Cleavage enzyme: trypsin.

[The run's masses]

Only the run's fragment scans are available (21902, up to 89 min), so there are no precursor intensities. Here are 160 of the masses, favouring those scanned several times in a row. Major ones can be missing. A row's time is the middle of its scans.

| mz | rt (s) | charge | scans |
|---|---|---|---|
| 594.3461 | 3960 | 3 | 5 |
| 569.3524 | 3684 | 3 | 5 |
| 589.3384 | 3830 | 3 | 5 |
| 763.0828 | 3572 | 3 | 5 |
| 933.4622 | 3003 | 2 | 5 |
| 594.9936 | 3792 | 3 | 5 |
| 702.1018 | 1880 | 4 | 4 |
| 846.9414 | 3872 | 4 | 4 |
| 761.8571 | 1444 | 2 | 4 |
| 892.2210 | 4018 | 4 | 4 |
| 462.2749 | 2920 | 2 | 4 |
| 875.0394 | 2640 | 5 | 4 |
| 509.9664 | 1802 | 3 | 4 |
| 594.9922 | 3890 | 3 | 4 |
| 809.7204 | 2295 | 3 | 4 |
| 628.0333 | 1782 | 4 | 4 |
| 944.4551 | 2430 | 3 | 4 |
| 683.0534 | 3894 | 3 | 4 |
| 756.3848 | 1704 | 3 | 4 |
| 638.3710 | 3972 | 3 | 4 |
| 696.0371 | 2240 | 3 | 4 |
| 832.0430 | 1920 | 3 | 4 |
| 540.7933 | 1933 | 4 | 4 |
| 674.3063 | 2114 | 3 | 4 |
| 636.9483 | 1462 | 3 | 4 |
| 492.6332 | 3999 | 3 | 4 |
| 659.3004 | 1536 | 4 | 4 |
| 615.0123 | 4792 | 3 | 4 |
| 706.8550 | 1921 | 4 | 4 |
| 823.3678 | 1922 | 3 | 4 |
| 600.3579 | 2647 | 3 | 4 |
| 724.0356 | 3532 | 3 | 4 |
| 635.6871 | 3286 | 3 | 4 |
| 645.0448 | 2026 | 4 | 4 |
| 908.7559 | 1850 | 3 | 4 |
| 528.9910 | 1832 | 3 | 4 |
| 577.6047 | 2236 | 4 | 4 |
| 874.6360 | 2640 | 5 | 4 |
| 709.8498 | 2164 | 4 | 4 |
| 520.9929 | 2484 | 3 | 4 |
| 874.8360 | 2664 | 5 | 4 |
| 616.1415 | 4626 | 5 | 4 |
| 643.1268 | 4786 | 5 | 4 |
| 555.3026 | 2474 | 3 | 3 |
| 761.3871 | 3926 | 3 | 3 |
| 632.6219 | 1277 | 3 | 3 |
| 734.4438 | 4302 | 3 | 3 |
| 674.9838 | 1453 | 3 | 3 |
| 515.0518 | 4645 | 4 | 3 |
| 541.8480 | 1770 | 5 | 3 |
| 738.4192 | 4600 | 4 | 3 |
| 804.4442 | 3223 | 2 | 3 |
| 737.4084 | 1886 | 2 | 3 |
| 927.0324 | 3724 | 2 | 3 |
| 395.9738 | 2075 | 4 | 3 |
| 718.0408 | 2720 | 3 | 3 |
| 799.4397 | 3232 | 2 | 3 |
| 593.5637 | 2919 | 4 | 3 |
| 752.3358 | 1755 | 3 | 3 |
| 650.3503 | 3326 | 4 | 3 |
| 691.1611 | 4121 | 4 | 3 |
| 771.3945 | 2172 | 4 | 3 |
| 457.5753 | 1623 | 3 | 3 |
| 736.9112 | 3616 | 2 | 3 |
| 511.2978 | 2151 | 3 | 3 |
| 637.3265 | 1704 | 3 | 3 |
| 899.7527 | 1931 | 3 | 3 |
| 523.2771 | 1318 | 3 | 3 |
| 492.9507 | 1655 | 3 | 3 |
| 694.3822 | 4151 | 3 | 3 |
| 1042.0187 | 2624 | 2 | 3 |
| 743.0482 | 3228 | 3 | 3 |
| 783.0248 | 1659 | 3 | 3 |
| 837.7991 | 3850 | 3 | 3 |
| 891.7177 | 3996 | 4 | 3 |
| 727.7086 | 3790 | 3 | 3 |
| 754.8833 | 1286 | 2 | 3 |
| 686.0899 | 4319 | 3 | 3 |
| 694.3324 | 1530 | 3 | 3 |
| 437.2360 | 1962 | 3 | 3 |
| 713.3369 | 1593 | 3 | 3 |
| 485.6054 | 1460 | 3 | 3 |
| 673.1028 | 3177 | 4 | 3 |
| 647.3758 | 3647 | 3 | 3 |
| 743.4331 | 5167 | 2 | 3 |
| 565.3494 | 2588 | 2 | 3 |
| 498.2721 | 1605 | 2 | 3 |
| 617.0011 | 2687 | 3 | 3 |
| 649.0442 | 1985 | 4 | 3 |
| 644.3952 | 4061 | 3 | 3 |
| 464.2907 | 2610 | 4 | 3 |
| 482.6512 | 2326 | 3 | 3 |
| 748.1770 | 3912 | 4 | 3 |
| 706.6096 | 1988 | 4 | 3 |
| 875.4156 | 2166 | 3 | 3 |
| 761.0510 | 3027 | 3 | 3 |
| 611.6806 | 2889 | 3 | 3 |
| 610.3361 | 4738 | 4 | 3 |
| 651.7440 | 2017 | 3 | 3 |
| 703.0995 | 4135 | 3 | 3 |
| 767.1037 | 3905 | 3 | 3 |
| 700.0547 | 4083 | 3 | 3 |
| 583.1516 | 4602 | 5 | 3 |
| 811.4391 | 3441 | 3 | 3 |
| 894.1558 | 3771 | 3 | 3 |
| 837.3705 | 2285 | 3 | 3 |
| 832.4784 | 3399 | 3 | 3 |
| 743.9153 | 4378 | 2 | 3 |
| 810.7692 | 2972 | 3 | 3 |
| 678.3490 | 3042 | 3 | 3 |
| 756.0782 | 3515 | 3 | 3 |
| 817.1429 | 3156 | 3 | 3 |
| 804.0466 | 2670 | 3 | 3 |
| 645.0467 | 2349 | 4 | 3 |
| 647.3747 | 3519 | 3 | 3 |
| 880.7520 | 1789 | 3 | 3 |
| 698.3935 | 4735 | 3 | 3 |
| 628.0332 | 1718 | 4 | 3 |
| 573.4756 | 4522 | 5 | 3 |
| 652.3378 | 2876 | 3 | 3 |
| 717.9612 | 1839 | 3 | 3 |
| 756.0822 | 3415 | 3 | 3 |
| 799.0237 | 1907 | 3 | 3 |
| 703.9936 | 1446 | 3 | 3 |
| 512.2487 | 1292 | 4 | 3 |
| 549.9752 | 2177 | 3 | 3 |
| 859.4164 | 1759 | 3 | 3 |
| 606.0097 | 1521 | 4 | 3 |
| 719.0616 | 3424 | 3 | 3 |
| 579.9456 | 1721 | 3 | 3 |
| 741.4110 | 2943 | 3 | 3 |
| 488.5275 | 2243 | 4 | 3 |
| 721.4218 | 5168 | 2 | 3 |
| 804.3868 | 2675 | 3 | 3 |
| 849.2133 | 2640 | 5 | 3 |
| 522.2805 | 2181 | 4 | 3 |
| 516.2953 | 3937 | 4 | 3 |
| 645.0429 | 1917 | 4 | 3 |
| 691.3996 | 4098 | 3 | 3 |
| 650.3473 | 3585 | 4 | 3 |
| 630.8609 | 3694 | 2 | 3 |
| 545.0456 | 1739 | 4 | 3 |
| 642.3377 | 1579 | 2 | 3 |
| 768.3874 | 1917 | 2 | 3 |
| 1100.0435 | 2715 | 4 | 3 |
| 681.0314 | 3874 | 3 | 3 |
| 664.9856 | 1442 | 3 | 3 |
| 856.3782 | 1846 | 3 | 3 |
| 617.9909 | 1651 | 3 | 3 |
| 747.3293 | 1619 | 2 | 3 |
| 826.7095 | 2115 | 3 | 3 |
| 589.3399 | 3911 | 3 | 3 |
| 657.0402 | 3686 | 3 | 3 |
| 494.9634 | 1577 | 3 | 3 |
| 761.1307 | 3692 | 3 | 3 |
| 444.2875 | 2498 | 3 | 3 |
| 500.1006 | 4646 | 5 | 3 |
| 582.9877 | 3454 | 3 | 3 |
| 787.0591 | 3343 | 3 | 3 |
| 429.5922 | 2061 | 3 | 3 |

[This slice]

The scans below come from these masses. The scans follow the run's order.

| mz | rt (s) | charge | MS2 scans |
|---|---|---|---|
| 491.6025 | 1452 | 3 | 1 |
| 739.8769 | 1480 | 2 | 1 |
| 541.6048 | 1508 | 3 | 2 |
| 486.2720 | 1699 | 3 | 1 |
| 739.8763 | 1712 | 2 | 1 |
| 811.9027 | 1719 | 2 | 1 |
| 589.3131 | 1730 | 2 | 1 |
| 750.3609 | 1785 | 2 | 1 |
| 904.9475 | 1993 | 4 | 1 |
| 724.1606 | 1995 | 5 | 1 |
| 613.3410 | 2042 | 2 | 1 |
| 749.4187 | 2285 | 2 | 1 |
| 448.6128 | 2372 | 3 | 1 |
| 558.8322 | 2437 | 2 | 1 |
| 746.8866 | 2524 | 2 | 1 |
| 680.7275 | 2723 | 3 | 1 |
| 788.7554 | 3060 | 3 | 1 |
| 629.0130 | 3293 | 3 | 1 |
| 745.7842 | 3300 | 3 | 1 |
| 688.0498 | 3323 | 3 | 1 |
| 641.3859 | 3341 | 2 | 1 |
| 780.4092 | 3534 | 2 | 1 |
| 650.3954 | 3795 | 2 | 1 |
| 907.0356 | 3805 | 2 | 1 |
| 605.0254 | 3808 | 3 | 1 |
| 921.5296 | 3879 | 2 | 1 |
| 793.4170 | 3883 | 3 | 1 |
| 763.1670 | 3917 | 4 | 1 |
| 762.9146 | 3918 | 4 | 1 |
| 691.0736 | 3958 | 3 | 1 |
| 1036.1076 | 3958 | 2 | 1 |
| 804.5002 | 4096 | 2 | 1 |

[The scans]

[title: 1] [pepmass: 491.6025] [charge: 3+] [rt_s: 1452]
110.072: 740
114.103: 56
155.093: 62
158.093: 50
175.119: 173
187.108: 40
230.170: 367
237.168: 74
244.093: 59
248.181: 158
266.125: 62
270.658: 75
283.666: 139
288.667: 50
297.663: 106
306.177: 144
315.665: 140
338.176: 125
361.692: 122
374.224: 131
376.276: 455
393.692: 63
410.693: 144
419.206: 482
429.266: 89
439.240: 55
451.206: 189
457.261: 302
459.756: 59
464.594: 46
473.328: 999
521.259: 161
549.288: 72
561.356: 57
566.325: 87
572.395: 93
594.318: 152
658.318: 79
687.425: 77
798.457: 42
Match: (+229.16)-SGM(+15.99)HQDVPK(+229.16) (99%)
Peak identities: H immonium = 110.072, intact tag = 230.170, y_2++ = 237.168, int(QD) = 244.093, int(HQ) = 266.125, b_2 = 374.224, y_1 = 376.276, b_5++ = 393.692, b_6++ = 451.206, b_3-CH4SO = 457.261, y_2 = 473.328, b_3 = 521.259, y_3 = 572.395, b_4-CH4SO = 594.318, b_4 = 658.318, y_4 = 687.425, y_5-NH3 = 798.457

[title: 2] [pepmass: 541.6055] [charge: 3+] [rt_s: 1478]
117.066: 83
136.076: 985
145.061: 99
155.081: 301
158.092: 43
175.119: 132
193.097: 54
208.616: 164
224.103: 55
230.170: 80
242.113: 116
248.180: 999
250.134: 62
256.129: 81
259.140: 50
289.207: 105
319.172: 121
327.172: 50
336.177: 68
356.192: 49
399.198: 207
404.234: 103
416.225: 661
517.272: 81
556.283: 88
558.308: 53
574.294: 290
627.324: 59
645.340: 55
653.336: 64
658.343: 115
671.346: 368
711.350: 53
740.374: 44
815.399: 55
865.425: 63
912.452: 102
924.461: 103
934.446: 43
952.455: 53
Match: (+229.16)-SGYSSPGSPGTPGSR (99%)
Peak identities: int(GS-CO) = 117.066, Y immonium = 136.076, int(GS) = 145.061, int(PG) = 155.081, y_1-NH3 = 158.092, y_1 = 175.119, y_4++ = 208.616, int(SPG-H2O) = 224.103, intact tag = 230.170, int(SPG) = 242.113, y_5-H2O++ = 250.134, int(PGT) = 256.129, y_5++ = 259.140, a_1 = 289.207, y_3 = 319.172, y_7-H2O++ = 327.172, y_7++ = 336.177, y_4-NH3 = 399.198, y_4 = 416.225, y_5 = 517.272, y_6-H2O = 556.283, y_6 = 574.294, y_7-H2O = 653.336, y_7 = 671.346, b_5 = 711.350, y_8-H2O = 740.374, y_9 = 815.399, b_7 = 865.425, y_10 = 912.452, a_8 = 924.461, b_8-H2O = 934.446, b_8 = 952.455

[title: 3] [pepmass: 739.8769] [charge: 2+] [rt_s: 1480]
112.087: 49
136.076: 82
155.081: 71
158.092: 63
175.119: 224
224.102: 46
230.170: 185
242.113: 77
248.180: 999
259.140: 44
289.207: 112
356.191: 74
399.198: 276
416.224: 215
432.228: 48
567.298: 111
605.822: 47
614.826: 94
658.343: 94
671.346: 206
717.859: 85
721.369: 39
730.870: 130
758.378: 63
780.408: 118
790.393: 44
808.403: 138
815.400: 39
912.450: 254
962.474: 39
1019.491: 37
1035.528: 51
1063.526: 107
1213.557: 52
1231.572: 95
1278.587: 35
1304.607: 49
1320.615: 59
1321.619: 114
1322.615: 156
Compared with scan 2, this peptide measures about 144.06 Da lighter. The peaks in common include that scan's y_1, y_4, y_7, y_9 and y_10. Moved by the same mass: that scan's b_5 to 567.298 (b_3 here), b_7 to 721.369 (b_5 here), b_8 to 808.403 (b_6 here).
Match: (+229.16)-YSSPGSPGTPGSR (99%)
Peak identities: R-NH3 immonium = 112.087, Y immonium = 136.076, int(PG) = 155.081, y_1-NH3 = 158.092, y_1 = 175.119, int(SPG-H2O) = 224.102, intact tag = 230.170, int(SPG) = 242.113, y_4-NH3 = 399.198, y_4 = 416.224, b_3 = 567.298, y_7 = 671.346, b_5 = 721.369, p-H2O++ = 730.870, y_8 = 758.378, a_6 = 780.408, b_6-H2O = 790.393, b_6 = 808.403, y_9 = 815.400, y_10 = 912.450, b_8 = 962.474, a_9 = 1035.528, b_9 = 1063.526

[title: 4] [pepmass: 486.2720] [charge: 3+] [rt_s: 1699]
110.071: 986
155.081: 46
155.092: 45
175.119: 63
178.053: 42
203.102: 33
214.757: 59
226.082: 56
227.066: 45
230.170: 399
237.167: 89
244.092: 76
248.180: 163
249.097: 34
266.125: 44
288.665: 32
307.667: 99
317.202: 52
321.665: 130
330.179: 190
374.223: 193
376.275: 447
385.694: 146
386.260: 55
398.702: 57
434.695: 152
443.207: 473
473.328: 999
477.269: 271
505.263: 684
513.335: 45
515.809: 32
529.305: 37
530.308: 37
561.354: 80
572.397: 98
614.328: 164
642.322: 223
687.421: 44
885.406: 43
Relative to scan 1, this peptide measures about 15.99 Da lighter. Recurring here: that scan's b_2, y_1, y_2, y_2++, y_3 and y_4. Shifted by that mass, divided by the ion's charge: scan 1's b_3 to 505.263, b_4 to 642.322, b_5++ to 385.694, b_6++ to 443.207.
Match: (+229.16)-SGMHQDVPK(+229.16) (99%)
Peak identities: H immonium = 110.071, intact tag = 230.170, y_2++ = 237.167, int(QD) = 244.092, int(HQ) = 266.125, b_1 = 317.202, b_4++ = 321.665, b_2 = 374.223, y_1 = 376.275, b_5++ = 385.694, b_6-NH3++ = 434.695, b_6++ = 443.207, y_2 = 473.328, a_3 = 477.269, b_3 = 505.263, y_3 = 572.397, a_4 = 614.328, b_4 = 642.322, y_4 = 687.421, b_6 = 885.406

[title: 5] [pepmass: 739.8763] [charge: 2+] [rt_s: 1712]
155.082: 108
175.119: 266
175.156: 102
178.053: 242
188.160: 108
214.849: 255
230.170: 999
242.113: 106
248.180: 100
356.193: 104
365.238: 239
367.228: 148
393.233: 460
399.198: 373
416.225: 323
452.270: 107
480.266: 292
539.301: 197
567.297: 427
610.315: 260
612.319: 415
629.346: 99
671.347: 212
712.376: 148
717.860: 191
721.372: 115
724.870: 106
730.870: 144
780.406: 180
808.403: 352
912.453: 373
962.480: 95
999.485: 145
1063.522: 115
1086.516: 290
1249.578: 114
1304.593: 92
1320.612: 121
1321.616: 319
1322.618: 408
Same precursor as scan 3, but 4 min later. Recurring here: that scan's b_5, b_6, b_8, b_9, y_1, y_4, y_7 and y_10.
Match: (+229.16)-YSSPGSPGTPGSR (99%)
Peak identities: int(PG) = 155.082, y_1 = 175.119, intact tag = 230.170, int(SPG) = 242.113, a_1 = 365.238, b_1 = 393.233, y_4-NH3 = 399.198, y_4 = 416.225, a_2 = 452.270, b_2 = 480.266, a_3 = 539.301, b_3 = 567.297, y_7 = 671.347, b_5 = 721.372, p-H2O++ = 730.870, a_6 = 780.406, b_6 = 808.403, y_10 = 912.453, b_8 = 962.480, y_11 = 999.485, b_9 = 1063.522, y_12 = 1086.516

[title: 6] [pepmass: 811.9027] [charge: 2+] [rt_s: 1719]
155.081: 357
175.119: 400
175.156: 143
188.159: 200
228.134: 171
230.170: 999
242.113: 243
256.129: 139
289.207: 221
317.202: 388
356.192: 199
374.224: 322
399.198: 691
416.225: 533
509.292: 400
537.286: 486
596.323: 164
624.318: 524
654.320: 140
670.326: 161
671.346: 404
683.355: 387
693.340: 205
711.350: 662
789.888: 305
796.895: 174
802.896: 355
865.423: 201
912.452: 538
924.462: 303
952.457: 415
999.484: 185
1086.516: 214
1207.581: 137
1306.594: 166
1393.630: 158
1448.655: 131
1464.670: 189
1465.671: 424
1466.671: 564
The same neutral mass as scan 2, in a different charge state, but 4 min later. Recurring here: that scan's b_5, b_7, b_8, y_1, y_4, y_7 and y_10.
Match: (+229.16)-SGYSSPGSPGTPGSR (99%)
Peak identities: int(PG) = 155.081, y_1 = 175.119, intact tag = 230.170, int(SPG) = 242.113, int(PGT) = 256.129, a_1 = 289.207, b_1 = 317.202, b_2 = 374.224, y_4-NH3 = 399.198, y_4 = 416.225, a_3 = 509.292, b_3 = 537.286, a_4 = 596.323, b_4 = 624.318, y_7-NH3 = 654.320, y_7 = 671.346, a_5 = 683.355, b_5-H2O = 693.340, b_5 = 711.350, p-H2O++ = 802.896, b_7 = 865.423, y_10 = 912.452, a_8 = 924.462, b_8 = 952.457, y_11 = 999.484, y_12 = 1086.516, b_11 = 1207.581, y_14 = 1306.594

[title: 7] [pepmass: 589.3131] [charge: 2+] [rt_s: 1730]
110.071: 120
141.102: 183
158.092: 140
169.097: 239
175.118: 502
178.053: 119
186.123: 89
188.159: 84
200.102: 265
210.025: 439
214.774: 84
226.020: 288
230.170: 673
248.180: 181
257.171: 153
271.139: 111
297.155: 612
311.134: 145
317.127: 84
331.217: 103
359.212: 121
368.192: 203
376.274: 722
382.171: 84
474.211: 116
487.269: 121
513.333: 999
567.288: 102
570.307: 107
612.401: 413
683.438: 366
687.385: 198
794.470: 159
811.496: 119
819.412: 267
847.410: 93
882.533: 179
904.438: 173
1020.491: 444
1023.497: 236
Match: (+229.16)-EGATVC(+57.02)GVR (99%)
Peak identities: y_1-NH3 = 158.092, y_1 = 175.118, intact tag = 230.170, a_1 = 331.217, b_1 = 359.212, y_4-NH3 = 474.211, b_3 = 487.269, b_4-H2O = 570.307, b_5 = 687.385, y_8 = 819.412, b_6 = 847.410, b_7 = 904.438

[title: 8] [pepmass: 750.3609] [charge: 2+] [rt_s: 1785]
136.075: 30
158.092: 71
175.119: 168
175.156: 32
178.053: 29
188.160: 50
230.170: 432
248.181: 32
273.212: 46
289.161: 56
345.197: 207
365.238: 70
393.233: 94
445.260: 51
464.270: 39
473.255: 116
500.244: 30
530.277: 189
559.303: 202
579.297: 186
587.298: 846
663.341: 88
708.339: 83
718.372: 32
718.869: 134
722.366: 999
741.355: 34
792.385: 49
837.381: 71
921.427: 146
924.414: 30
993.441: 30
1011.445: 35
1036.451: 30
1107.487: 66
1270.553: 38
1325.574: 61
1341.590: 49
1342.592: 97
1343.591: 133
Match: (+229.16)-YADEESSASGVR (99%)
Peak identities: Y immonium = 136.075, y_1-NH3 = 158.092, y_1 = 175.119, intact tag = 230.170, a_1 = 365.238, b_1 = 393.233, b_2 = 464.270, b_3 = 579.297, y_7 = 663.341, b_4 = 708.339, p-H2O++ = 741.355, y_8 = 792.385, b_5 = 837.381, y_9 = 921.427, b_6 = 924.414, b_7-H2O = 993.441, b_7 = 1011.445, y_10 = 1036.451, y_11 = 1107.487

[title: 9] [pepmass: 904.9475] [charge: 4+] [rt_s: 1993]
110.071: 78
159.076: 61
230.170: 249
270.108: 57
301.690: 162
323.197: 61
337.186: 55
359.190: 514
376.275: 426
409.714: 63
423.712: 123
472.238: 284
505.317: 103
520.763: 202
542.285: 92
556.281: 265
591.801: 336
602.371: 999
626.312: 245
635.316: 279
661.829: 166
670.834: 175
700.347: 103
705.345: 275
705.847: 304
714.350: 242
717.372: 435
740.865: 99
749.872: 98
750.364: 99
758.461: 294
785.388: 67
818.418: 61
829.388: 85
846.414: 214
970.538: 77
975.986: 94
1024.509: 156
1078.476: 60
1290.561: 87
Match: (+229.16)-RSEDEPPAASASAAPPPQRDEEEPDGVPEK(+229.16) (99%)
Peak identities: int(AS) = 159.076, intact tag = 230.170, int(PDG) = 270.108, y_3++ = 301.690, int(PPAA) = 337.186, b_4++ = 359.190, y_1 = 376.275, b_5++ = 423.712, b_6++ = 472.238, y_2 = 505.317, b_7++ = 520.763, b_8++ = 556.281, b_9++ = 591.801, y_3 = 602.371, b_10-H2O++ = 626.312, b_10++ = 635.316, b_11-H2O++ = 661.829, b_11++ = 670.834, b_4-NH3 = 700.347, b_12-H2O++ = 705.345, b_12-H2O++ isotope = 705.847, b_12++ = 714.350, b_4 = 717.372, b_13-H2O++ = 740.865, b_13++ = 749.872, y_5 = 758.461, b_14++ = 785.388, a_5 = 818.418, b_5-NH3 = 829.388, b_5 = 846.414, y_7 = 970.538, y_15++ = 975.986, y_16++ = 1024.509

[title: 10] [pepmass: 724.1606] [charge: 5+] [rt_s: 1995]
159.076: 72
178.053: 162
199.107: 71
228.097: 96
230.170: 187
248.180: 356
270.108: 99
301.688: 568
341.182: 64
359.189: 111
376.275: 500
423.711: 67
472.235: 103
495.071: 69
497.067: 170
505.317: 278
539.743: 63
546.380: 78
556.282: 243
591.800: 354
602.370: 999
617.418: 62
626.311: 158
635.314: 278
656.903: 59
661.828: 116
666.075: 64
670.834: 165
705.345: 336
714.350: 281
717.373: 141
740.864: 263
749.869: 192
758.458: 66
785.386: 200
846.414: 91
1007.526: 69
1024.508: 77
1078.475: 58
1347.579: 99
The same neutral mass as scan 9, at another charge and at about the same time. The peaks in common include scan 9's b_13++, b_14++, y_1, y_2, y_3, y_3++, y_5 and y_16++.
Match: (+229.16)-RSEDEPPAASASAAPPPQRDEEEPDGVPEK(+229.16) (90%)
Peak identities: int(AS) = 159.076, intact tag = 230.170, int(PDG) = 270.108, y_3++ = 301.688, b_4++ = 359.189, y_1 = 376.275, b_5++ = 423.711, b_6++ = 472.235, y_2 = 505.317, b_8++ = 556.282, b_9++ = 591.800, y_3 = 602.370, b_10-H2O++ = 626.311, b_10++ = 635.314, b_11-H2O++ = 661.828, b_11++ = 670.834, b_12-H2O++ = 705.345, b_12++ = 714.350, b_4 = 717.373, b_13-H2O++ = 740.864, b_13++ = 749.869, y_5 = 758.458, b_14++ = 785.386, b_5 = 846.414, y_16++ = 1024.508

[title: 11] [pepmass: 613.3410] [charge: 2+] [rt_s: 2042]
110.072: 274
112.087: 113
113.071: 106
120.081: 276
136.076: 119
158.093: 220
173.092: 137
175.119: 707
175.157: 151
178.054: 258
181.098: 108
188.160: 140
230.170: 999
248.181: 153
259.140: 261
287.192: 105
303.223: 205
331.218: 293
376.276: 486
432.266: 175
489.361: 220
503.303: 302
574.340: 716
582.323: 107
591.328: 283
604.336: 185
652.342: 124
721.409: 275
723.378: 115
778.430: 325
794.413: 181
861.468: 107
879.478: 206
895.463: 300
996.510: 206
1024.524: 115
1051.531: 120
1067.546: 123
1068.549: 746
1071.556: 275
Match: (+229.16)-TTAAFGTATR (99%)
Peak identities: R-NH3 immonium = 112.087, F immonium = 120.081, y_1-NH3 = 158.093, int(TA) = 173.092, y_1 = 175.119, intact tag = 230.170, y_2-NH3 = 259.140, a_1 = 303.223, b_1 = 331.218, b_2 = 432.266, b_3 = 503.303, b_4 = 574.340, p-H2O++ = 604.336, y_6 = 652.342, b_5 = 721.409, y_7 = 723.378, b_6 = 778.430, y_8 = 794.413, b_7-H2O = 861.468, b_7 = 879.478, y_9 = 895.463

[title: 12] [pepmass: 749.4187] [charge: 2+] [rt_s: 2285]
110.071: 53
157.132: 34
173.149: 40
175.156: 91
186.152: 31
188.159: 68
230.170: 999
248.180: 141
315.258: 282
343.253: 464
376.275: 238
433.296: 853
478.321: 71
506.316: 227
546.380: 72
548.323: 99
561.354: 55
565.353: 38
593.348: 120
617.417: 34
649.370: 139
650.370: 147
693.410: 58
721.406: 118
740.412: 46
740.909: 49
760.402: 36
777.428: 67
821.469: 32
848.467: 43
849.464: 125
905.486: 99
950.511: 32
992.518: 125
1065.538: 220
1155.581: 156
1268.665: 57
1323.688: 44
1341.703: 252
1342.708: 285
Match: (+229.16)-LYSGAQTDGK(+229.16) (99%)
Peak identities: intact tag = 230.170, a_1 = 315.258, b_1 = 343.253, y_1 = 376.275, y_2 = 433.296, a_2 = 478.321, b_2 = 506.316, y_3 = 548.323, a_3 = 565.353, b_3 = 593.348, y_4 = 649.370, b_4 = 650.370, a_5 = 693.410, b_5 = 721.406, p-H2O++ = 740.412, p-NH3++ = 740.909, y_5-NH3 = 760.402, y_5 = 777.428, a_6 = 821.469, y_6 = 848.467, b_6 = 849.464, y_7 = 905.486, b_7 = 950.511, y_8 = 992.518, b_8 = 1065.538, y_9 = 1155.581

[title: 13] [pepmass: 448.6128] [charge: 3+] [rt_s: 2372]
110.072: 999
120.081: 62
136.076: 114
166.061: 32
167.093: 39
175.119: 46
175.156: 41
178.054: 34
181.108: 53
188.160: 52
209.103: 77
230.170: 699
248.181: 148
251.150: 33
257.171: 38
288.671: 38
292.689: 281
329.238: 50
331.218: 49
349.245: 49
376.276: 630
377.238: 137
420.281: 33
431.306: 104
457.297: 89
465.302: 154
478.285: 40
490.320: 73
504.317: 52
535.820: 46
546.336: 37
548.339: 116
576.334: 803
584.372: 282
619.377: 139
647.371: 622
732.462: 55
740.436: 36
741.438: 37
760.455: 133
Match: (+229.16)-FAQAIHAK(+229.16) (90%)
Peak identities: H immonium = 110.072, F immonium = 120.081, int(HA-CO) = 181.108, int(HA) = 209.103, intact tag = 230.170, int(IH) = 251.150, y_3++ = 292.689, a_1 = 349.245, y_1 = 376.276, b_1 = 377.238, a_2 = 420.281, a_3 = 548.339, b_3 = 576.334, y_3 = 584.372, a_4 = 619.377, b_4 = 647.371, a_5 = 732.462, b_5 = 760.455

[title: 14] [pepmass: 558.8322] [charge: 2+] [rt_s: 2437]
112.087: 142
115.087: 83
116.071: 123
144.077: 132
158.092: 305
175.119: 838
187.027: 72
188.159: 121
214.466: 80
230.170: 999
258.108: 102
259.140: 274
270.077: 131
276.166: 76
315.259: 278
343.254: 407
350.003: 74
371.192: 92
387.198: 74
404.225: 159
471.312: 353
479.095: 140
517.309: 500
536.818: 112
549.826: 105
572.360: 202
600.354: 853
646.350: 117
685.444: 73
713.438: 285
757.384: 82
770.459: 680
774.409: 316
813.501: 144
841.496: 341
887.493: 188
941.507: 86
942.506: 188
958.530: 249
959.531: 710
Match: (+229.16)-LQELGATR (99%)
Peak identities: R-NH3 immonium = 112.087, y_1-NH3 = 158.092, y_1 = 175.119, intact tag = 230.170, int(QE) = 258.108, y_2-NH3 = 259.140, y_2 = 276.166, a_1 = 315.259, b_1 = 343.254, int(QEL) = 371.192, y_4-NH3 = 387.198, y_4 = 404.225, b_2 = 471.312, y_5 = 517.309, p-H2O++ = 549.826, a_3 = 572.360, b_3 = 600.354, y_6 = 646.350, a_4 = 685.444, b_4 = 713.438, y_7-NH3 = 757.384, b_5 = 770.459, y_7 = 774.409, a_6 = 813.501, b_6 = 841.496

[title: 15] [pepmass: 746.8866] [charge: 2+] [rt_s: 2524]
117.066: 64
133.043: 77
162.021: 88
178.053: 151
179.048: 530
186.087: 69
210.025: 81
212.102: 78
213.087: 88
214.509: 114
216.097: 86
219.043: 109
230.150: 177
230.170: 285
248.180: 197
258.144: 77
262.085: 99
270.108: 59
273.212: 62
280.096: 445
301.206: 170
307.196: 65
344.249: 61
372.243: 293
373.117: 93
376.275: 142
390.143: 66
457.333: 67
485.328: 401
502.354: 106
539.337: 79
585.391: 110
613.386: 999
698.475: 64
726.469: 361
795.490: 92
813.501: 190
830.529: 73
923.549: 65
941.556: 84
Match: (+229.16)-AALQISQSGQTC(+57.02) (99%)
Peak identities: C(cam) immonium = 133.043, y_1 = 179.048, int(GQ) = 186.087, int(SQ) = 216.097, intact tag = 230.170, y_2-H2O = 262.085, a_1 = 273.212, y_2 = 280.096, b_1 = 301.206, a_2 = 344.249, b_2 = 372.243, y_3-H2O = 390.143, a_3 = 457.333, b_3 = 485.328, a_4 = 585.391, b_4 = 613.386, a_5 = 698.475, b_5 = 726.469, b_6-H2O = 795.490, b_6 = 813.501, b_7-H2O = 923.549, b_7 = 941.556

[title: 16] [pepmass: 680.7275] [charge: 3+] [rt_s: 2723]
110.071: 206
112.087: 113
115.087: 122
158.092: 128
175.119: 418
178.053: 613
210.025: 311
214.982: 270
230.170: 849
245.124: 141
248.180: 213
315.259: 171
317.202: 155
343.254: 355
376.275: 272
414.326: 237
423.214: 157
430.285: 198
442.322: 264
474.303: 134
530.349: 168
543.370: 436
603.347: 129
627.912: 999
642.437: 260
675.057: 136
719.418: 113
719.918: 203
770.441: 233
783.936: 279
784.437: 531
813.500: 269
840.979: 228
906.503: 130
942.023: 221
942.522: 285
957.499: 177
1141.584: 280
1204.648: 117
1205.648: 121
Match: (+229.16)-SILVTRPSPAGEELVSR (99%)
Peak identities: R-NH3 immonium = 112.087, y_1-NH3 = 158.092, y_1 = 175.119, intact tag = 230.170, y_2-NH3 = 245.124, b_1 = 317.202, b_2 = 430.285, y_4 = 474.303, b_3 = 543.370, y_5 = 603.347, b_4 = 642.437, b_12++ = 719.418, b_13++ = 783.936, y_9 = 957.499, y_11 = 1141.584

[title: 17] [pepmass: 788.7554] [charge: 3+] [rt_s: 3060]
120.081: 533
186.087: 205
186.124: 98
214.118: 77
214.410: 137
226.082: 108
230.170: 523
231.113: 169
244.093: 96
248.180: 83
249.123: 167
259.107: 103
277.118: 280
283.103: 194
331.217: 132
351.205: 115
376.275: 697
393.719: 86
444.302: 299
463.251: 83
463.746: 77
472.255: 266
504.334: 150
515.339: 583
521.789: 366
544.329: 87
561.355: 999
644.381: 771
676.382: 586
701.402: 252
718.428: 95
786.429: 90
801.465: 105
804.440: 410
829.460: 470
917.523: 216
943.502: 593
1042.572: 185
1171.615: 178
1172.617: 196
Match: (+229.16)-TLAEGQNVEFEIQDGQK(+229.16) (99%)
Peak identities: F immonium = 120.081, int(GQ) = 186.087, int(NV-CO) = 186.124, int(NV) = 214.118, intact tag = 230.170, int(QD) = 244.093, int(EF-CO) = 249.123, int(EF-H2O) = 259.107, int(EF) = 277.118, b_1 = 331.217, y_1 = 376.275, y_5-H2O++ = 393.719, b_2 = 444.302, y_2 = 504.334, b_3 = 515.339, y_3-NH3 = 544.329, y_3 = 561.355, b_4 = 644.381, y_4 = 676.382, b_5 = 701.402, y_5-H2O = 786.429, a_6 = 801.465, y_5 = 804.440, b_6 = 829.460, y_6 = 917.523, b_7 = 943.502, b_8 = 1042.572, b_9 = 1171.615, b_9 isotope = 1172.617

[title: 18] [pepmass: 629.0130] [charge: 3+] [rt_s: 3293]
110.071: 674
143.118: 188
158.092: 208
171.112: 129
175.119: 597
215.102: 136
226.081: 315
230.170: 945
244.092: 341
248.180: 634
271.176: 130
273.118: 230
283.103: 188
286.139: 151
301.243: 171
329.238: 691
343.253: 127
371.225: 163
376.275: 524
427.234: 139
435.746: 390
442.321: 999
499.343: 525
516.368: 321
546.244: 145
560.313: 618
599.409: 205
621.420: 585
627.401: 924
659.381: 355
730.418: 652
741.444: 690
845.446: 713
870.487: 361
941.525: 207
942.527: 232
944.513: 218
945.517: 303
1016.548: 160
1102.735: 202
Match: (+229.16)-VIGQNEAVDAVSNAIR (90%)
Peak identities: int(IG-CO) = 143.118, y_1-NH3 = 158.092, int(IG) = 171.112, y_1 = 175.119, int(VD) = 215.102, int(NE-H2O) = 226.081, intact tag = 230.170, int(NE) = 244.092, y_2-NH3 = 271.176, int(SNA) = 273.118, int(AVD) = 286.139, a_1 = 301.243, b_1 = 329.238, b_2 = 442.321, b_3 = 499.343, y_5 = 560.313, a_4 = 599.409, b_4 = 627.401, y_6 = 659.381, y_7 = 730.418, b_5 = 741.444, y_8 = 845.446, b_6 = 870.487, b_7 = 941.525, b_7 isotope = 942.527, y_9 = 944.513

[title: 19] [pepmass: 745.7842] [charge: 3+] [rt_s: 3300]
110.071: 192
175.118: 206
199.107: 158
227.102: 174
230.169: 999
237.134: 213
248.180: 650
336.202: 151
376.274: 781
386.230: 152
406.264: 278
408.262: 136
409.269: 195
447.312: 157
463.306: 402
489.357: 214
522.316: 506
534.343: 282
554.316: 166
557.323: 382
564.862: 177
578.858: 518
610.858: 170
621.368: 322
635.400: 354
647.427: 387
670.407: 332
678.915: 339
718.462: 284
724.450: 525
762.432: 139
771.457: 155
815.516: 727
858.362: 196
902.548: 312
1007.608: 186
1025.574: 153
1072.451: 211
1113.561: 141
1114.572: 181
Match: (+229.16)-M(+15.99)FK(+229.16)PELLSPAGTLK(+229.16) (99%)
Peak identities: intact tag = 230.169, y_1 = 376.274, y_6++ = 408.262, y_2 = 489.357, b_5++ = 554.316, y_9++ = 564.862, b_6++ = 610.858, y_4 = 647.427, y_5 = 718.462, p-CH4SO+++ = 724.450, y_6 = 815.516, y_7 = 902.548

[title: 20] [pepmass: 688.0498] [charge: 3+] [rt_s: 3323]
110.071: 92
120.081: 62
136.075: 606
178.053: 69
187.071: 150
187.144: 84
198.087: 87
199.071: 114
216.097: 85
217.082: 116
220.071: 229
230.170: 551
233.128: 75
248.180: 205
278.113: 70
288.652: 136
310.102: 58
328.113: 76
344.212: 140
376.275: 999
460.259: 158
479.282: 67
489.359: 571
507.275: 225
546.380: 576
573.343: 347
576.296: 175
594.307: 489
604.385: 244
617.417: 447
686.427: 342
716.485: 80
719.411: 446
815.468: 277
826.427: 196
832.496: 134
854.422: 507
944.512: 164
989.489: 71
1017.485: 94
Match: (+229.16)-TEIIEESEGEVAGIK(+229.16) (99%)
Peak identities: int(EG) = 187.071, int(ES-H2O) = 199.071, int(ES) = 217.082, intact tag = 230.170, y_1 = 376.275, b_2 = 460.259, y_2 = 489.359, y_3 = 546.380, b_3 = 573.343, y_4 = 617.417, b_4 = 686.427, y_5 = 716.485, b_5 = 815.468, b_6 = 944.512
Looks chimeric with: (+229.16)-NYSPYYNTIDDLK(+229.16)/3 at m/z 688.69, with b_2 = 507.275, b_3 = 594.307, y_3 = 604.385, y_4 = 719.411, y_5 = 832.496, b_5 = 854.422, b_6 = 1017.485

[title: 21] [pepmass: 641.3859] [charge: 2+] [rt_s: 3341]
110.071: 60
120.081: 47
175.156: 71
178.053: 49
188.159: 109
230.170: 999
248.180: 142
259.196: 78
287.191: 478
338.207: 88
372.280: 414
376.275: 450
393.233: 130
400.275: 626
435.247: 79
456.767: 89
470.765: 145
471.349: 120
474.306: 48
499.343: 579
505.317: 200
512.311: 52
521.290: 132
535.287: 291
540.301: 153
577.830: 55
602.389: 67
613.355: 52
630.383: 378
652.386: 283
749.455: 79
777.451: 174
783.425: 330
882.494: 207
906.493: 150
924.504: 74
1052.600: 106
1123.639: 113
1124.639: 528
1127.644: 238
Match: (+229.16)-GIVMFEK(+229.16) (99%)
Peak identities: F immonium = 120.081, intact tag = 230.170, a_1 = 259.196, b_1 = 287.191, a_2 = 372.280, y_1 = 376.275, b_2 = 400.275, a_3 = 471.349, b_3 = 499.343, y_2 = 505.317, a_4 = 602.389, b_4 = 630.383, y_3 = 652.386, a_5 = 749.455, b_5 = 777.451, y_4 = 783.425, y_5 = 882.494, b_6 = 906.493

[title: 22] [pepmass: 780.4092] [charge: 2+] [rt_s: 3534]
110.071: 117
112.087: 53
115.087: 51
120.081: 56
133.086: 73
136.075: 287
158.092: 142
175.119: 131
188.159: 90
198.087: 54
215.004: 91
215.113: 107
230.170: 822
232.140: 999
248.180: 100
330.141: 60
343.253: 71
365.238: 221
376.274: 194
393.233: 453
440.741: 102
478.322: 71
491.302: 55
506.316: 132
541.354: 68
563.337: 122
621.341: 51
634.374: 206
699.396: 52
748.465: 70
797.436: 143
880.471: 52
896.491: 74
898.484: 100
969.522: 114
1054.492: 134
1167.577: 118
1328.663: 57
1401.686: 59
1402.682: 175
Match: (+229.16)-YIGAYTALMDGR (99%)
Peak identities: R-NH3 immonium = 112.087, Y immonium = 136.075, y_1-NH3 = 158.092, y_1 = 175.119, y_2-NH3 = 215.113, intact tag = 230.170, y_2 = 232.140, y_3-NH3 = 330.141, a_1 = 365.238, b_1 = 393.233, a_2 = 478.322, b_2 = 506.316, b_3 = 563.337, b_4 = 634.374, b_5 = 797.436, b_6-H2O = 880.471, b_6 = 898.484, b_7 = 969.522, y_10 = 1054.492, y_11 = 1167.577, b_10 = 1328.663

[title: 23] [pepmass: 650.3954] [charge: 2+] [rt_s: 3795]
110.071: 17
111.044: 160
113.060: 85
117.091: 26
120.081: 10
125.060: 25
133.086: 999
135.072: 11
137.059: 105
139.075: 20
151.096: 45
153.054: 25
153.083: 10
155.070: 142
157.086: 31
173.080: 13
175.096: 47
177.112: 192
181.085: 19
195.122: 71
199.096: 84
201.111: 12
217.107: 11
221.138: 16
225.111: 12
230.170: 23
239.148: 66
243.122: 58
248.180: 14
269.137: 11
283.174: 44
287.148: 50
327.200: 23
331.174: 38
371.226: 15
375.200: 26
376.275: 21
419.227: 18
Match: not identified

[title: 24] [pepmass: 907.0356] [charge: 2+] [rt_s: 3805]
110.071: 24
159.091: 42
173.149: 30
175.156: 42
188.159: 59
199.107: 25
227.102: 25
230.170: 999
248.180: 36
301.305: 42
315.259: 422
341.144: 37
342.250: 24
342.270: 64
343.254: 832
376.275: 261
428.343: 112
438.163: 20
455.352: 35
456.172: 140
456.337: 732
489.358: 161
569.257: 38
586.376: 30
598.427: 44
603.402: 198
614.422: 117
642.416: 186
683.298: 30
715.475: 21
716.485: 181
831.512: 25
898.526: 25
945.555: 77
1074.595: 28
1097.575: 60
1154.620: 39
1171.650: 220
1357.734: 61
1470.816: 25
Match: (+229.16)-IIWPENDINLK(+229.16) (99%)
Peak identities: W immonium = 159.091, int(PE-CO) = 199.107, int(PE) = 227.102, intact tag = 230.170, a_1 = 315.259, int(PEN) = 341.144, b_1 = 343.254, y_1 = 376.275, a_2 = 428.343, int(PEND) = 456.172, b_2 = 456.337, y_2 = 489.358, int(PENDI) = 569.257, y_3-NH3 = 586.376, y_3 = 603.402, a_3 = 614.422, b_3 = 642.416, int(PENDIN) = 683.298, y_4 = 716.485, y_5 = 831.512, p-NH3++ = 898.526, y_6 = 945.555, y_7 = 1074.595, b_7 = 1097.575, y_8-NH3 = 1154.620, y_8 = 1171.650, y_9 = 1357.734, y_10 = 1470.816

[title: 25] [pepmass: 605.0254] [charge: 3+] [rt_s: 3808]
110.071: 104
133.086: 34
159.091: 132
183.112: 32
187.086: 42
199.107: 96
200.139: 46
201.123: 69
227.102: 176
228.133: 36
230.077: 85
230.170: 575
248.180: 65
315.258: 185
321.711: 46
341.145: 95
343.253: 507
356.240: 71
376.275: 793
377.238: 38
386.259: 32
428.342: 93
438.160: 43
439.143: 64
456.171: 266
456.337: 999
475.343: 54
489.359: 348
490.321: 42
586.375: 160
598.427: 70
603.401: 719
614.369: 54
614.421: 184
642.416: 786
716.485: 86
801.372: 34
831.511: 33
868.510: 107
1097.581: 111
The same neutral mass as scan 24, at another charge and at about the same time. Recurring here: scan 24's b_2, b_3, b_7, y_1, y_2, y_3, y_4 and y_5.
Match: (+229.16)-IIWPENDINLK(+229.16) (99%)
Peak identities: W immonium = 159.091, int(PE-CO) = 199.107, int(IN-CO) = 200.139, int(PE) = 227.102, int(IN) = 228.133, int(ND) = 230.077, intact tag = 230.170, a_1 = 315.258, int(PEN) = 341.145, b_1 = 343.253, y_1 = 376.275, a_2 = 428.342, int(PEND) = 456.171, b_2 = 456.337, y_2 = 489.359, y_3-NH3 = 586.375, y_3 = 603.401, a_3 = 614.421, b_3 = 642.416, y_4 = 716.485, y_5 = 831.511, b_5 = 868.510, b_7 = 1097.581

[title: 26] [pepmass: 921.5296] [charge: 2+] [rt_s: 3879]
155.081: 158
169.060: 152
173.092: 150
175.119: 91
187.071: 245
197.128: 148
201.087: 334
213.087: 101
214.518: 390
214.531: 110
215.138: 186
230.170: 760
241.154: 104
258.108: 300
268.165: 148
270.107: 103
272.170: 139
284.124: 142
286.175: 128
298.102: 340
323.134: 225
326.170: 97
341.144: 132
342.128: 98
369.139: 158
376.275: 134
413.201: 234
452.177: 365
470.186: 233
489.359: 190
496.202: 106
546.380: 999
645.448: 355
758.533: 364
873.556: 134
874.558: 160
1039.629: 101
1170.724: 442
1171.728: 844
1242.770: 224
Match: EGEATLAPSLDLVGK(+229.16)I (90%)
Peak identities: b_2-H2O = 169.060, b_2 = 187.071, intact tag = 230.170, int(GEA) = 258.108, int(ATL-H2O) = 268.165, int(ATL) = 286.175, b_3-H2O = 298.102, b_4-H2O = 369.139, int(PSLD) = 413.201, b_5-H2O = 470.186, y_2 = 489.359, y_3 = 546.380, y_4 = 645.448, y_5 = 758.533, y_6 = 873.556, y_9 = 1170.724

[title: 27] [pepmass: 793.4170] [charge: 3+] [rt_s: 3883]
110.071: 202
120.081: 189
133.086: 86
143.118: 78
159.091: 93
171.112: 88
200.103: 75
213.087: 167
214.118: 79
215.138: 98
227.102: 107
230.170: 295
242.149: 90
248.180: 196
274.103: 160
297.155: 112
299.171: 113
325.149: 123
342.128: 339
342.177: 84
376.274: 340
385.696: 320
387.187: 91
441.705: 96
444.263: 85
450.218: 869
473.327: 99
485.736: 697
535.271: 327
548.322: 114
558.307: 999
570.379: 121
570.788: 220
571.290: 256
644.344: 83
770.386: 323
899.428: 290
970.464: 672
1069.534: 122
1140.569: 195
Match: no reliable match

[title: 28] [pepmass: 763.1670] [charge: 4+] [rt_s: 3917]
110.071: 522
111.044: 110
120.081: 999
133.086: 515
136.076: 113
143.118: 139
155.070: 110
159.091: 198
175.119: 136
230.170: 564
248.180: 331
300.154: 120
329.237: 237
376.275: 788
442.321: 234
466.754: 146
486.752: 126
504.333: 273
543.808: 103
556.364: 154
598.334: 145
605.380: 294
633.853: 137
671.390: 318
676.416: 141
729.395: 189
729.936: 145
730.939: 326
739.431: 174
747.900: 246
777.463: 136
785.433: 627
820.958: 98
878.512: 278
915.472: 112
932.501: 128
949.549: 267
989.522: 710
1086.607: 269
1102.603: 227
Match: (+229.16)-VINDNFGIIEGLM(+15.99)TTVHATTATQK(+229.16) isolated at M+1 (99%)
Peak identities: H immonium = 110.071, F immonium = 120.081, intact tag = 230.170, int(IEG) = 300.154, b_1 = 329.237, y_1 = 376.275, b_2 = 442.321, y_2 = 504.333, y_8++ = 543.808, b_3 = 556.364, y_3 = 605.380, b_4 = 671.390, y_4 = 676.416, y_5 = 777.463, b_5 = 785.433, y_6 = 878.512, b_6-NH3 = 915.472, b_6 = 932.501, y_7 = 949.549, b_7 = 989.522, y_8 = 1086.607, b_8 = 1102.603

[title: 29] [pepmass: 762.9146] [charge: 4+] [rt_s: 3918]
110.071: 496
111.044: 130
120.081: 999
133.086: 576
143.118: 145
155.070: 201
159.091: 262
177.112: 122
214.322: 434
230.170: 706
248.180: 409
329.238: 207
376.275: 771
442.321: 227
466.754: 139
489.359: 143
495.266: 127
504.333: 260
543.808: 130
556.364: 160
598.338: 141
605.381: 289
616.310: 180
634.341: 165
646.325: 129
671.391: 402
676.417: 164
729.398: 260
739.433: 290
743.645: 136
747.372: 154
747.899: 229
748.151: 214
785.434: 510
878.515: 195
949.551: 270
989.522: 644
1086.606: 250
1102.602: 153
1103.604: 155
Match: (+229.16)-VINDNFGIIEGLM(+15.99)TTVHATTATQK(+229.16) (99%)
Peak identities: H immonium = 110.071, F immonium = 120.081, intact tag = 230.170, b_1 = 329.238, y_1 = 376.275, b_2 = 442.321, y_2 = 504.333, y_8++ = 543.808, b_3 = 556.364, y_3 = 605.381, b_4 = 671.391, y_4 = 676.417, b_5 = 785.434, y_6 = 878.515, y_7 = 949.551, b_7 = 989.522, y_8 = 1086.606, b_8 = 1102.602, b_8 isotope = 1103.604

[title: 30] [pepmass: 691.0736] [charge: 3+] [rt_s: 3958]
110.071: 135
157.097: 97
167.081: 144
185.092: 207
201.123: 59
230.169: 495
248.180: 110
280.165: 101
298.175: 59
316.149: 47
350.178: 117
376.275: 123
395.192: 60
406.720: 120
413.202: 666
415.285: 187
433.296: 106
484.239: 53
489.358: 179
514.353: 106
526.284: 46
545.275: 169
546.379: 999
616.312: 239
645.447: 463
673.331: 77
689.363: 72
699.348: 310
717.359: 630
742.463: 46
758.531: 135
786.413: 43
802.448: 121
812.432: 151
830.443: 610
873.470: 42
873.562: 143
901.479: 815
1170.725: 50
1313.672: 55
Compared with scan 26, this peptide measures about 229.15 Da heavier. The peaks in common include that scan's y_2, y_3, y_4, y_5, y_6 and y_9.
Match: (+229.16)-EGEATLAPSLDLVGK(+229.16)I (99%)
Peak identities: int(VG) = 157.097, int(PS-H2O) = 167.081, int(PS) = 185.092, int(SL) = 201.123, intact tag = 230.169, int(PSL-H2O) = 280.165, int(PSL) = 298.175, int(SLD) = 316.149, int(PSLD) = 413.202, int(GK(+229.16)) = 415.285, y_2 = 489.358, int(VGK(+229.16)) = 514.353, int(PSLDL) = 526.284, b_3 = 545.275, y_3 = 546.379, b_4 = 616.312, y_4 = 645.447, a_5 = 689.363, b_5-H2O = 699.348, b_5 = 717.359, y_5 = 758.531, a_6 = 802.448, b_6-H2O = 812.432, b_6 = 830.443, y_6 = 873.562, b_7 = 901.479, y_9 = 1170.725, b_11 = 1313.672

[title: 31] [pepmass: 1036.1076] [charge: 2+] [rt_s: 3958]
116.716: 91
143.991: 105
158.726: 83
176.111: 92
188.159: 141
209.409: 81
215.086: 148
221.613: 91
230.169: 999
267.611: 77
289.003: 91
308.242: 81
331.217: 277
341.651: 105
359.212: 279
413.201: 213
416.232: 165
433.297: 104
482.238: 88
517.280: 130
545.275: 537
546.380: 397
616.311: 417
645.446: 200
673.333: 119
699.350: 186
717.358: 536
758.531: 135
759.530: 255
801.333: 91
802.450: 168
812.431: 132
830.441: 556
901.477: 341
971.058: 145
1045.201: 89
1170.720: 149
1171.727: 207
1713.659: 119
The same neutral mass as scan 30, at another charge and at about the same time. The peaks in common include that scan's b_4, b_5, b_6, b_7, y_3, y_4, y_5 and y_9.
Match: (+229.16)-EGEATLAPSLDLVGK(+229.16)I (99%)
Peak identities: intact tag = 230.169, a_1 = 331.217, b_1 = 359.212, int(PSLD) = 413.201, b_2 = 416.232, a_3 = 517.280, b_3 = 545.275, y_3 = 546.380, b_4 = 616.311, y_4 = 645.446, b_5-H2O = 699.350, b_5 = 717.358, y_5 = 758.531, a_6 = 802.450, b_6-H2O = 812.431, b_6 = 830.441, b_7 = 901.477, y_9 = 1170.720, y_9 isotope = 1171.727

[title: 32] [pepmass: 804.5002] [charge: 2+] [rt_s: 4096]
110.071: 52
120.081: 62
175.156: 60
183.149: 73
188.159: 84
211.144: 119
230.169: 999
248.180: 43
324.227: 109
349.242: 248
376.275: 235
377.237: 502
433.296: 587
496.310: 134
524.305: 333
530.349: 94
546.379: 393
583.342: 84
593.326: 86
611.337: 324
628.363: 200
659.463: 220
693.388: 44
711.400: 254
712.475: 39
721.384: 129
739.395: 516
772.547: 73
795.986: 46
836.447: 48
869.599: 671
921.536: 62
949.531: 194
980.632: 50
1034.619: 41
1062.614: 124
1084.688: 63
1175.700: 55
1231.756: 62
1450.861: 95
Match: (+229.16)-FFSQPLLLGK(+229.16) (99%)
Peak identities: F immonium = 120.081, int(PL-CO) = 183.149, int(PL) = 211.144, intact tag = 230.169, int(PLL) = 324.227, a_1 = 349.242, y_1 = 376.275, b_1 = 377.237, y_2 = 433.296, a_2 = 496.310, b_2 = 524.305, y_3 = 546.379, a_3 = 583.342, b_3-H2O = 593.326, b_3 = 611.337, y_4 = 659.463, a_4 = 711.400, b_4-H2O = 721.384, b_4 = 739.395, y_5 = 772.547, p-NH3++ = 795.986, b_5 = 836.447, y_6 = 869.599, a_6 = 921.536, b_6 = 949.531, y_7-NH3 = 980.632, a_7 = 1034.619, b_7 = 1062.614, y_8 = 1084.688, b_8 = 1175.700, y_9 = 1231.756

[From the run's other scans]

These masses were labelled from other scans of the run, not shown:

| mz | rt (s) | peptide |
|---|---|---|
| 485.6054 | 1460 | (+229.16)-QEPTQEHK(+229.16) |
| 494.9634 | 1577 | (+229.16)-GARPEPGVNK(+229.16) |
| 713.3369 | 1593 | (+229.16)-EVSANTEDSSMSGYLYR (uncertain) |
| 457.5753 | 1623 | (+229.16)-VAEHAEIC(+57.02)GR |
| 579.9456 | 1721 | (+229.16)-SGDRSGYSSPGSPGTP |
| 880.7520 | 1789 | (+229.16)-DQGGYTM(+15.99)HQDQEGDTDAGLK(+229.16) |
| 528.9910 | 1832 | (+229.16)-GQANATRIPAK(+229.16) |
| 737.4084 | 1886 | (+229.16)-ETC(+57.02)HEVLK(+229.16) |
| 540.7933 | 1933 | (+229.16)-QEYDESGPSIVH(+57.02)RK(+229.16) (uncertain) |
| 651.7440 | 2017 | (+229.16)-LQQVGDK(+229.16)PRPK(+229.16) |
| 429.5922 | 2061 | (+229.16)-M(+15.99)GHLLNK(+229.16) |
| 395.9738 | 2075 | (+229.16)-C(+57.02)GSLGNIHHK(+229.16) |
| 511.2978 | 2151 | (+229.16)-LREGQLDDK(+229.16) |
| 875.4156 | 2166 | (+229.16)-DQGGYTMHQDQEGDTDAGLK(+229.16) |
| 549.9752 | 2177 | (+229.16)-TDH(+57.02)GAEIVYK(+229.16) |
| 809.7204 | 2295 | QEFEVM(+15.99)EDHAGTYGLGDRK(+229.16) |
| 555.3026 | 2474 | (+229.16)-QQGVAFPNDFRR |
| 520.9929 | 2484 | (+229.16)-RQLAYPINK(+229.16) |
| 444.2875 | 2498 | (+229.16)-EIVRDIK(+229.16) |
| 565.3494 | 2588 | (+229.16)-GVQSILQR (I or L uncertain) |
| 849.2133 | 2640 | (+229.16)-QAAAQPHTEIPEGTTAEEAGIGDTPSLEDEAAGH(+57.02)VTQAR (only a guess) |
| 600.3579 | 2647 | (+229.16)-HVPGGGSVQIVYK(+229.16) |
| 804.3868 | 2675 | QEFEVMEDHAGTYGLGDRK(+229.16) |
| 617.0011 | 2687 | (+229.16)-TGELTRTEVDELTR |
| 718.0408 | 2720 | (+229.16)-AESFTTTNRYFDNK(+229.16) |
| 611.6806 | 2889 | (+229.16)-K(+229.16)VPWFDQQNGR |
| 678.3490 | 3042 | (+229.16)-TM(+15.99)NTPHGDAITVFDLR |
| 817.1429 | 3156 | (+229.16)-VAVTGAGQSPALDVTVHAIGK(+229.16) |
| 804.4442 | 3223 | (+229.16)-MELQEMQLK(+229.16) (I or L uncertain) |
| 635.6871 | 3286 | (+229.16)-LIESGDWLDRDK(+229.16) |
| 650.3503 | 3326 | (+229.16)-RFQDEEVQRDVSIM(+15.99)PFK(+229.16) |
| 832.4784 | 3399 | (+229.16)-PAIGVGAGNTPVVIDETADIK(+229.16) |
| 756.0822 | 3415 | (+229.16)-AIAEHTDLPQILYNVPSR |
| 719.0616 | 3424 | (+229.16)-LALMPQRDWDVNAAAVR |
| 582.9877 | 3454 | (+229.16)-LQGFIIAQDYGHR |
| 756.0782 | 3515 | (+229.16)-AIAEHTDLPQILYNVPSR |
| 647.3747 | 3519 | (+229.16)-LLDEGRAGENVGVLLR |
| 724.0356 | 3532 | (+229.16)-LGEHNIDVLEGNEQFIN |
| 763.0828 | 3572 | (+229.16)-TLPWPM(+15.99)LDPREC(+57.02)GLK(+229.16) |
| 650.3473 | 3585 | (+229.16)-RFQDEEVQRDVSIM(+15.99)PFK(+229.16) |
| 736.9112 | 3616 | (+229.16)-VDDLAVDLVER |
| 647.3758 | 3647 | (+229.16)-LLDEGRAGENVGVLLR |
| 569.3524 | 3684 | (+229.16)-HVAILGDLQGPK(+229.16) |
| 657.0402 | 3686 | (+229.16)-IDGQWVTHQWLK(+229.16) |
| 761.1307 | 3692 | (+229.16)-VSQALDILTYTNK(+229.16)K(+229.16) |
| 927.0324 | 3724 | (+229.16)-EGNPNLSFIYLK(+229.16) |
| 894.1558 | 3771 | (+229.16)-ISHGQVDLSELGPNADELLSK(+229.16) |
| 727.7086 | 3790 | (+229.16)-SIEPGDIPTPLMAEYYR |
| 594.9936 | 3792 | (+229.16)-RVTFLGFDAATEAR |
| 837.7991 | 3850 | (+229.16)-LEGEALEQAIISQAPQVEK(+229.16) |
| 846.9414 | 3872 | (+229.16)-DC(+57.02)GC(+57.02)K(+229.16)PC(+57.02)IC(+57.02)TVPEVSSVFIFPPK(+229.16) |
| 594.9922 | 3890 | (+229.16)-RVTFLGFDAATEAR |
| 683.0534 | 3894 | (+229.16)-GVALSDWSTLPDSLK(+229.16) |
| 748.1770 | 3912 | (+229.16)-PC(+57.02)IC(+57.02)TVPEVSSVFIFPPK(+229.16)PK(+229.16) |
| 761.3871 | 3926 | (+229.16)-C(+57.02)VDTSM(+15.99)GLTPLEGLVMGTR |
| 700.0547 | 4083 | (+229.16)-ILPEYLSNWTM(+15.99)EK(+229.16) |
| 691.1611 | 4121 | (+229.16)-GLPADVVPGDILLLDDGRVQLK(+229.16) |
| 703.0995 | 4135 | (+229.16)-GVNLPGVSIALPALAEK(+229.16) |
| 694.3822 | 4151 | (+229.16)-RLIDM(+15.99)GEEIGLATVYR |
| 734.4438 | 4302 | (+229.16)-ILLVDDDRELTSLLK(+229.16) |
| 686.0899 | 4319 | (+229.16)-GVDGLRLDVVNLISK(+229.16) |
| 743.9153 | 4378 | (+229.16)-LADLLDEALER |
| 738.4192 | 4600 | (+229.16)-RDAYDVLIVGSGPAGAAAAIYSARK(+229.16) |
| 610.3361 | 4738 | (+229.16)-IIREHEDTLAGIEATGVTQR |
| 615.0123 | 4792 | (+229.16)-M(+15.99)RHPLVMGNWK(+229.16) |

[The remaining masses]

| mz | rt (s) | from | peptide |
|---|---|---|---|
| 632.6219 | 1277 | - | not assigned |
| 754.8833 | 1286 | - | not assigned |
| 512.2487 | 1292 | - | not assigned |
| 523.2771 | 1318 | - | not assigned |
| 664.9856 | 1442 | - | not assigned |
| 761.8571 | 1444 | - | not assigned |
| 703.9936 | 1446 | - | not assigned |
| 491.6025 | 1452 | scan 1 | (+229.16)-SGM(+15.99)HQDVPK(+229.16) |
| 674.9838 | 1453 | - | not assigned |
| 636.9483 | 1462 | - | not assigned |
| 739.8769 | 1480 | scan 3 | (+229.16)-YSSPGSPGTPGSR |
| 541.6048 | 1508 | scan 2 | (+229.16)-SGYSSPGSPGTPGSR |
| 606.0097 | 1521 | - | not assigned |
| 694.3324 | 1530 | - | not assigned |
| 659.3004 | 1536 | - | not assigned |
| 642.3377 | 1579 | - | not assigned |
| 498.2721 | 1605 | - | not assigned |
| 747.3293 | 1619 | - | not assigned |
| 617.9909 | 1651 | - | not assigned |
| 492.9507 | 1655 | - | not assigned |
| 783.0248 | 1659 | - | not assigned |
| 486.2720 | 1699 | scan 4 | (+229.16)-SGMHQDVPK(+229.16) |
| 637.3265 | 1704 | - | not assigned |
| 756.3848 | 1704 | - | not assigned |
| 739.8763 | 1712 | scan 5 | (+229.16)-YSSPGSPGTPGSR |
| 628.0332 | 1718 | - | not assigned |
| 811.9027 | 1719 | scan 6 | (+229.16)-SGYSSPGSPGTPGSR |
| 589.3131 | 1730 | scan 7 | (+229.16)-EGATVC(+57.02)GVR |
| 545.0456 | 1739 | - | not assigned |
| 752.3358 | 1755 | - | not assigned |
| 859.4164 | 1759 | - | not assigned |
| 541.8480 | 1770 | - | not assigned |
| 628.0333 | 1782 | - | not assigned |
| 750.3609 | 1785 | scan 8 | (+229.16)-YADEESSASGVR |
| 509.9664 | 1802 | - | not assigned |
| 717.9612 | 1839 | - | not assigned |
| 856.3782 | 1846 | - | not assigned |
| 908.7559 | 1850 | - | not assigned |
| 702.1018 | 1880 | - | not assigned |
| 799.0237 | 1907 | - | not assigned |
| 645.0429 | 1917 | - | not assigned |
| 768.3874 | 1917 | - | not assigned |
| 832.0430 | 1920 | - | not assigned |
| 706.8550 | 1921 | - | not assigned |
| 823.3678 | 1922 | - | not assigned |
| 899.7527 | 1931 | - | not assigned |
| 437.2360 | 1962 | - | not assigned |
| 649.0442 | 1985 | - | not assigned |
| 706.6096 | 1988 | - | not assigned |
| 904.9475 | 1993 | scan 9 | (+229.16)-RSEDEPPAASASAAPPPQRDEEEPDGVPEK(+229.16) |
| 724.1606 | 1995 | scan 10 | (+229.16)-RSEDEPPAASASAAPPPQRDEEEPDGVPEK(+229.16) |
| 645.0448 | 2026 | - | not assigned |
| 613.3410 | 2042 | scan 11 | (+229.16)-TTAAFGTATR |
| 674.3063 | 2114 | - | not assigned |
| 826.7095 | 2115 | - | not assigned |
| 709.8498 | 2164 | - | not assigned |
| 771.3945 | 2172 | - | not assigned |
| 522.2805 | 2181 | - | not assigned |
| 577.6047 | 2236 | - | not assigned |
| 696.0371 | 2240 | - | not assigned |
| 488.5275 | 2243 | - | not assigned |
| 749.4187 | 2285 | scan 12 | (+229.16)-LYSGAQTDGK(+229.16) |
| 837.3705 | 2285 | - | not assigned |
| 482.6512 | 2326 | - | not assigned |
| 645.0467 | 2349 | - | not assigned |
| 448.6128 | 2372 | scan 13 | (+229.16)-FAQAIHAK(+229.16) |
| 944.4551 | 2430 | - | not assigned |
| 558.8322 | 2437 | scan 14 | (+229.16)-LQELGATR |
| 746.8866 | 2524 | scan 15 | (+229.16)-AALQISQSGQTC(+57.02) |
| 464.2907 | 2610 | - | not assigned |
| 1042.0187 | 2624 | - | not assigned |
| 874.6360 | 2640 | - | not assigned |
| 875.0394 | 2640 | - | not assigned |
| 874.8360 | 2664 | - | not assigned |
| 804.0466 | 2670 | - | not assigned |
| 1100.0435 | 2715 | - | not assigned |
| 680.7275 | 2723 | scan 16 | (+229.16)-SILVTRPSPAGEELVSR |
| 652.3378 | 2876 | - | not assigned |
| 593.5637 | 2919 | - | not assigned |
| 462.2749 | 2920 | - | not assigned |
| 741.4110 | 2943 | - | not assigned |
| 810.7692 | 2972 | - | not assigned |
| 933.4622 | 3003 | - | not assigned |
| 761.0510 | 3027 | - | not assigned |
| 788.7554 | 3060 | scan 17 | (+229.16)-TLAEGQNVEFEIQDGQK(+229.16) |
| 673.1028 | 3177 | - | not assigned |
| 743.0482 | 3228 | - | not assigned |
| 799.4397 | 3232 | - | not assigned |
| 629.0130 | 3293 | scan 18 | (+229.16)-VIGQNEAVDAVSNAIR |
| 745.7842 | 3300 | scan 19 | (+229.16)-M(+15.99)FK(+229.16)PELLSPAGTLK(+229.16) |
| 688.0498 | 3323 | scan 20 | (+229.16)-TEIIEESEGEVAGIK(+229.16) |
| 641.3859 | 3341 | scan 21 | (+229.16)-GIVMFEK(+229.16) |
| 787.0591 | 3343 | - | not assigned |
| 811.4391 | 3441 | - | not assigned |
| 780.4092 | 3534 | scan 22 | (+229.16)-YIGAYTALMDGR |
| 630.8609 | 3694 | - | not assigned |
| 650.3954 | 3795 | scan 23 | not assigned |
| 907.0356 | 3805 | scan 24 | (+229.16)-IIWPENDINLK(+229.16) |
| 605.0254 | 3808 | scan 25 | (+229.16)-IIWPENDINLK(+229.16) |
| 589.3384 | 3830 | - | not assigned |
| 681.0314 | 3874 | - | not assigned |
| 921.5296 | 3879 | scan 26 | EGEATLAPSLDLVGK(+229.16)I |
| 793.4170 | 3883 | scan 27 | not assigned |
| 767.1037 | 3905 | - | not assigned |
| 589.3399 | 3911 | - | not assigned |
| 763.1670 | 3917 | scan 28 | (+229.16)-VINDNFGIIEGLM(+15.99)TTVHATTATQK(+229.16) isolated at M+1 |
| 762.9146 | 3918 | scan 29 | (+229.16)-VINDNFGIIEGLM(+15.99)TTVHATTATQK(+229.16) |
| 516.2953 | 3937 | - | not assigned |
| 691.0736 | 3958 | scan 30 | (+229.16)-EGEATLAPSLDLVGK(+229.16)I |
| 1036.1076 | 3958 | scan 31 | (+229.16)-EGEATLAPSLDLVGK(+229.16)I |
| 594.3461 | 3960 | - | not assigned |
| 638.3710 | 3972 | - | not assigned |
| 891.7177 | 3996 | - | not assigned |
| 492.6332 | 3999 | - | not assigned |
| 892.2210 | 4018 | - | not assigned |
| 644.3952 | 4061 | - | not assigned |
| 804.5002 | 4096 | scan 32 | (+229.16)-FFSQPLLLGK(+229.16) |
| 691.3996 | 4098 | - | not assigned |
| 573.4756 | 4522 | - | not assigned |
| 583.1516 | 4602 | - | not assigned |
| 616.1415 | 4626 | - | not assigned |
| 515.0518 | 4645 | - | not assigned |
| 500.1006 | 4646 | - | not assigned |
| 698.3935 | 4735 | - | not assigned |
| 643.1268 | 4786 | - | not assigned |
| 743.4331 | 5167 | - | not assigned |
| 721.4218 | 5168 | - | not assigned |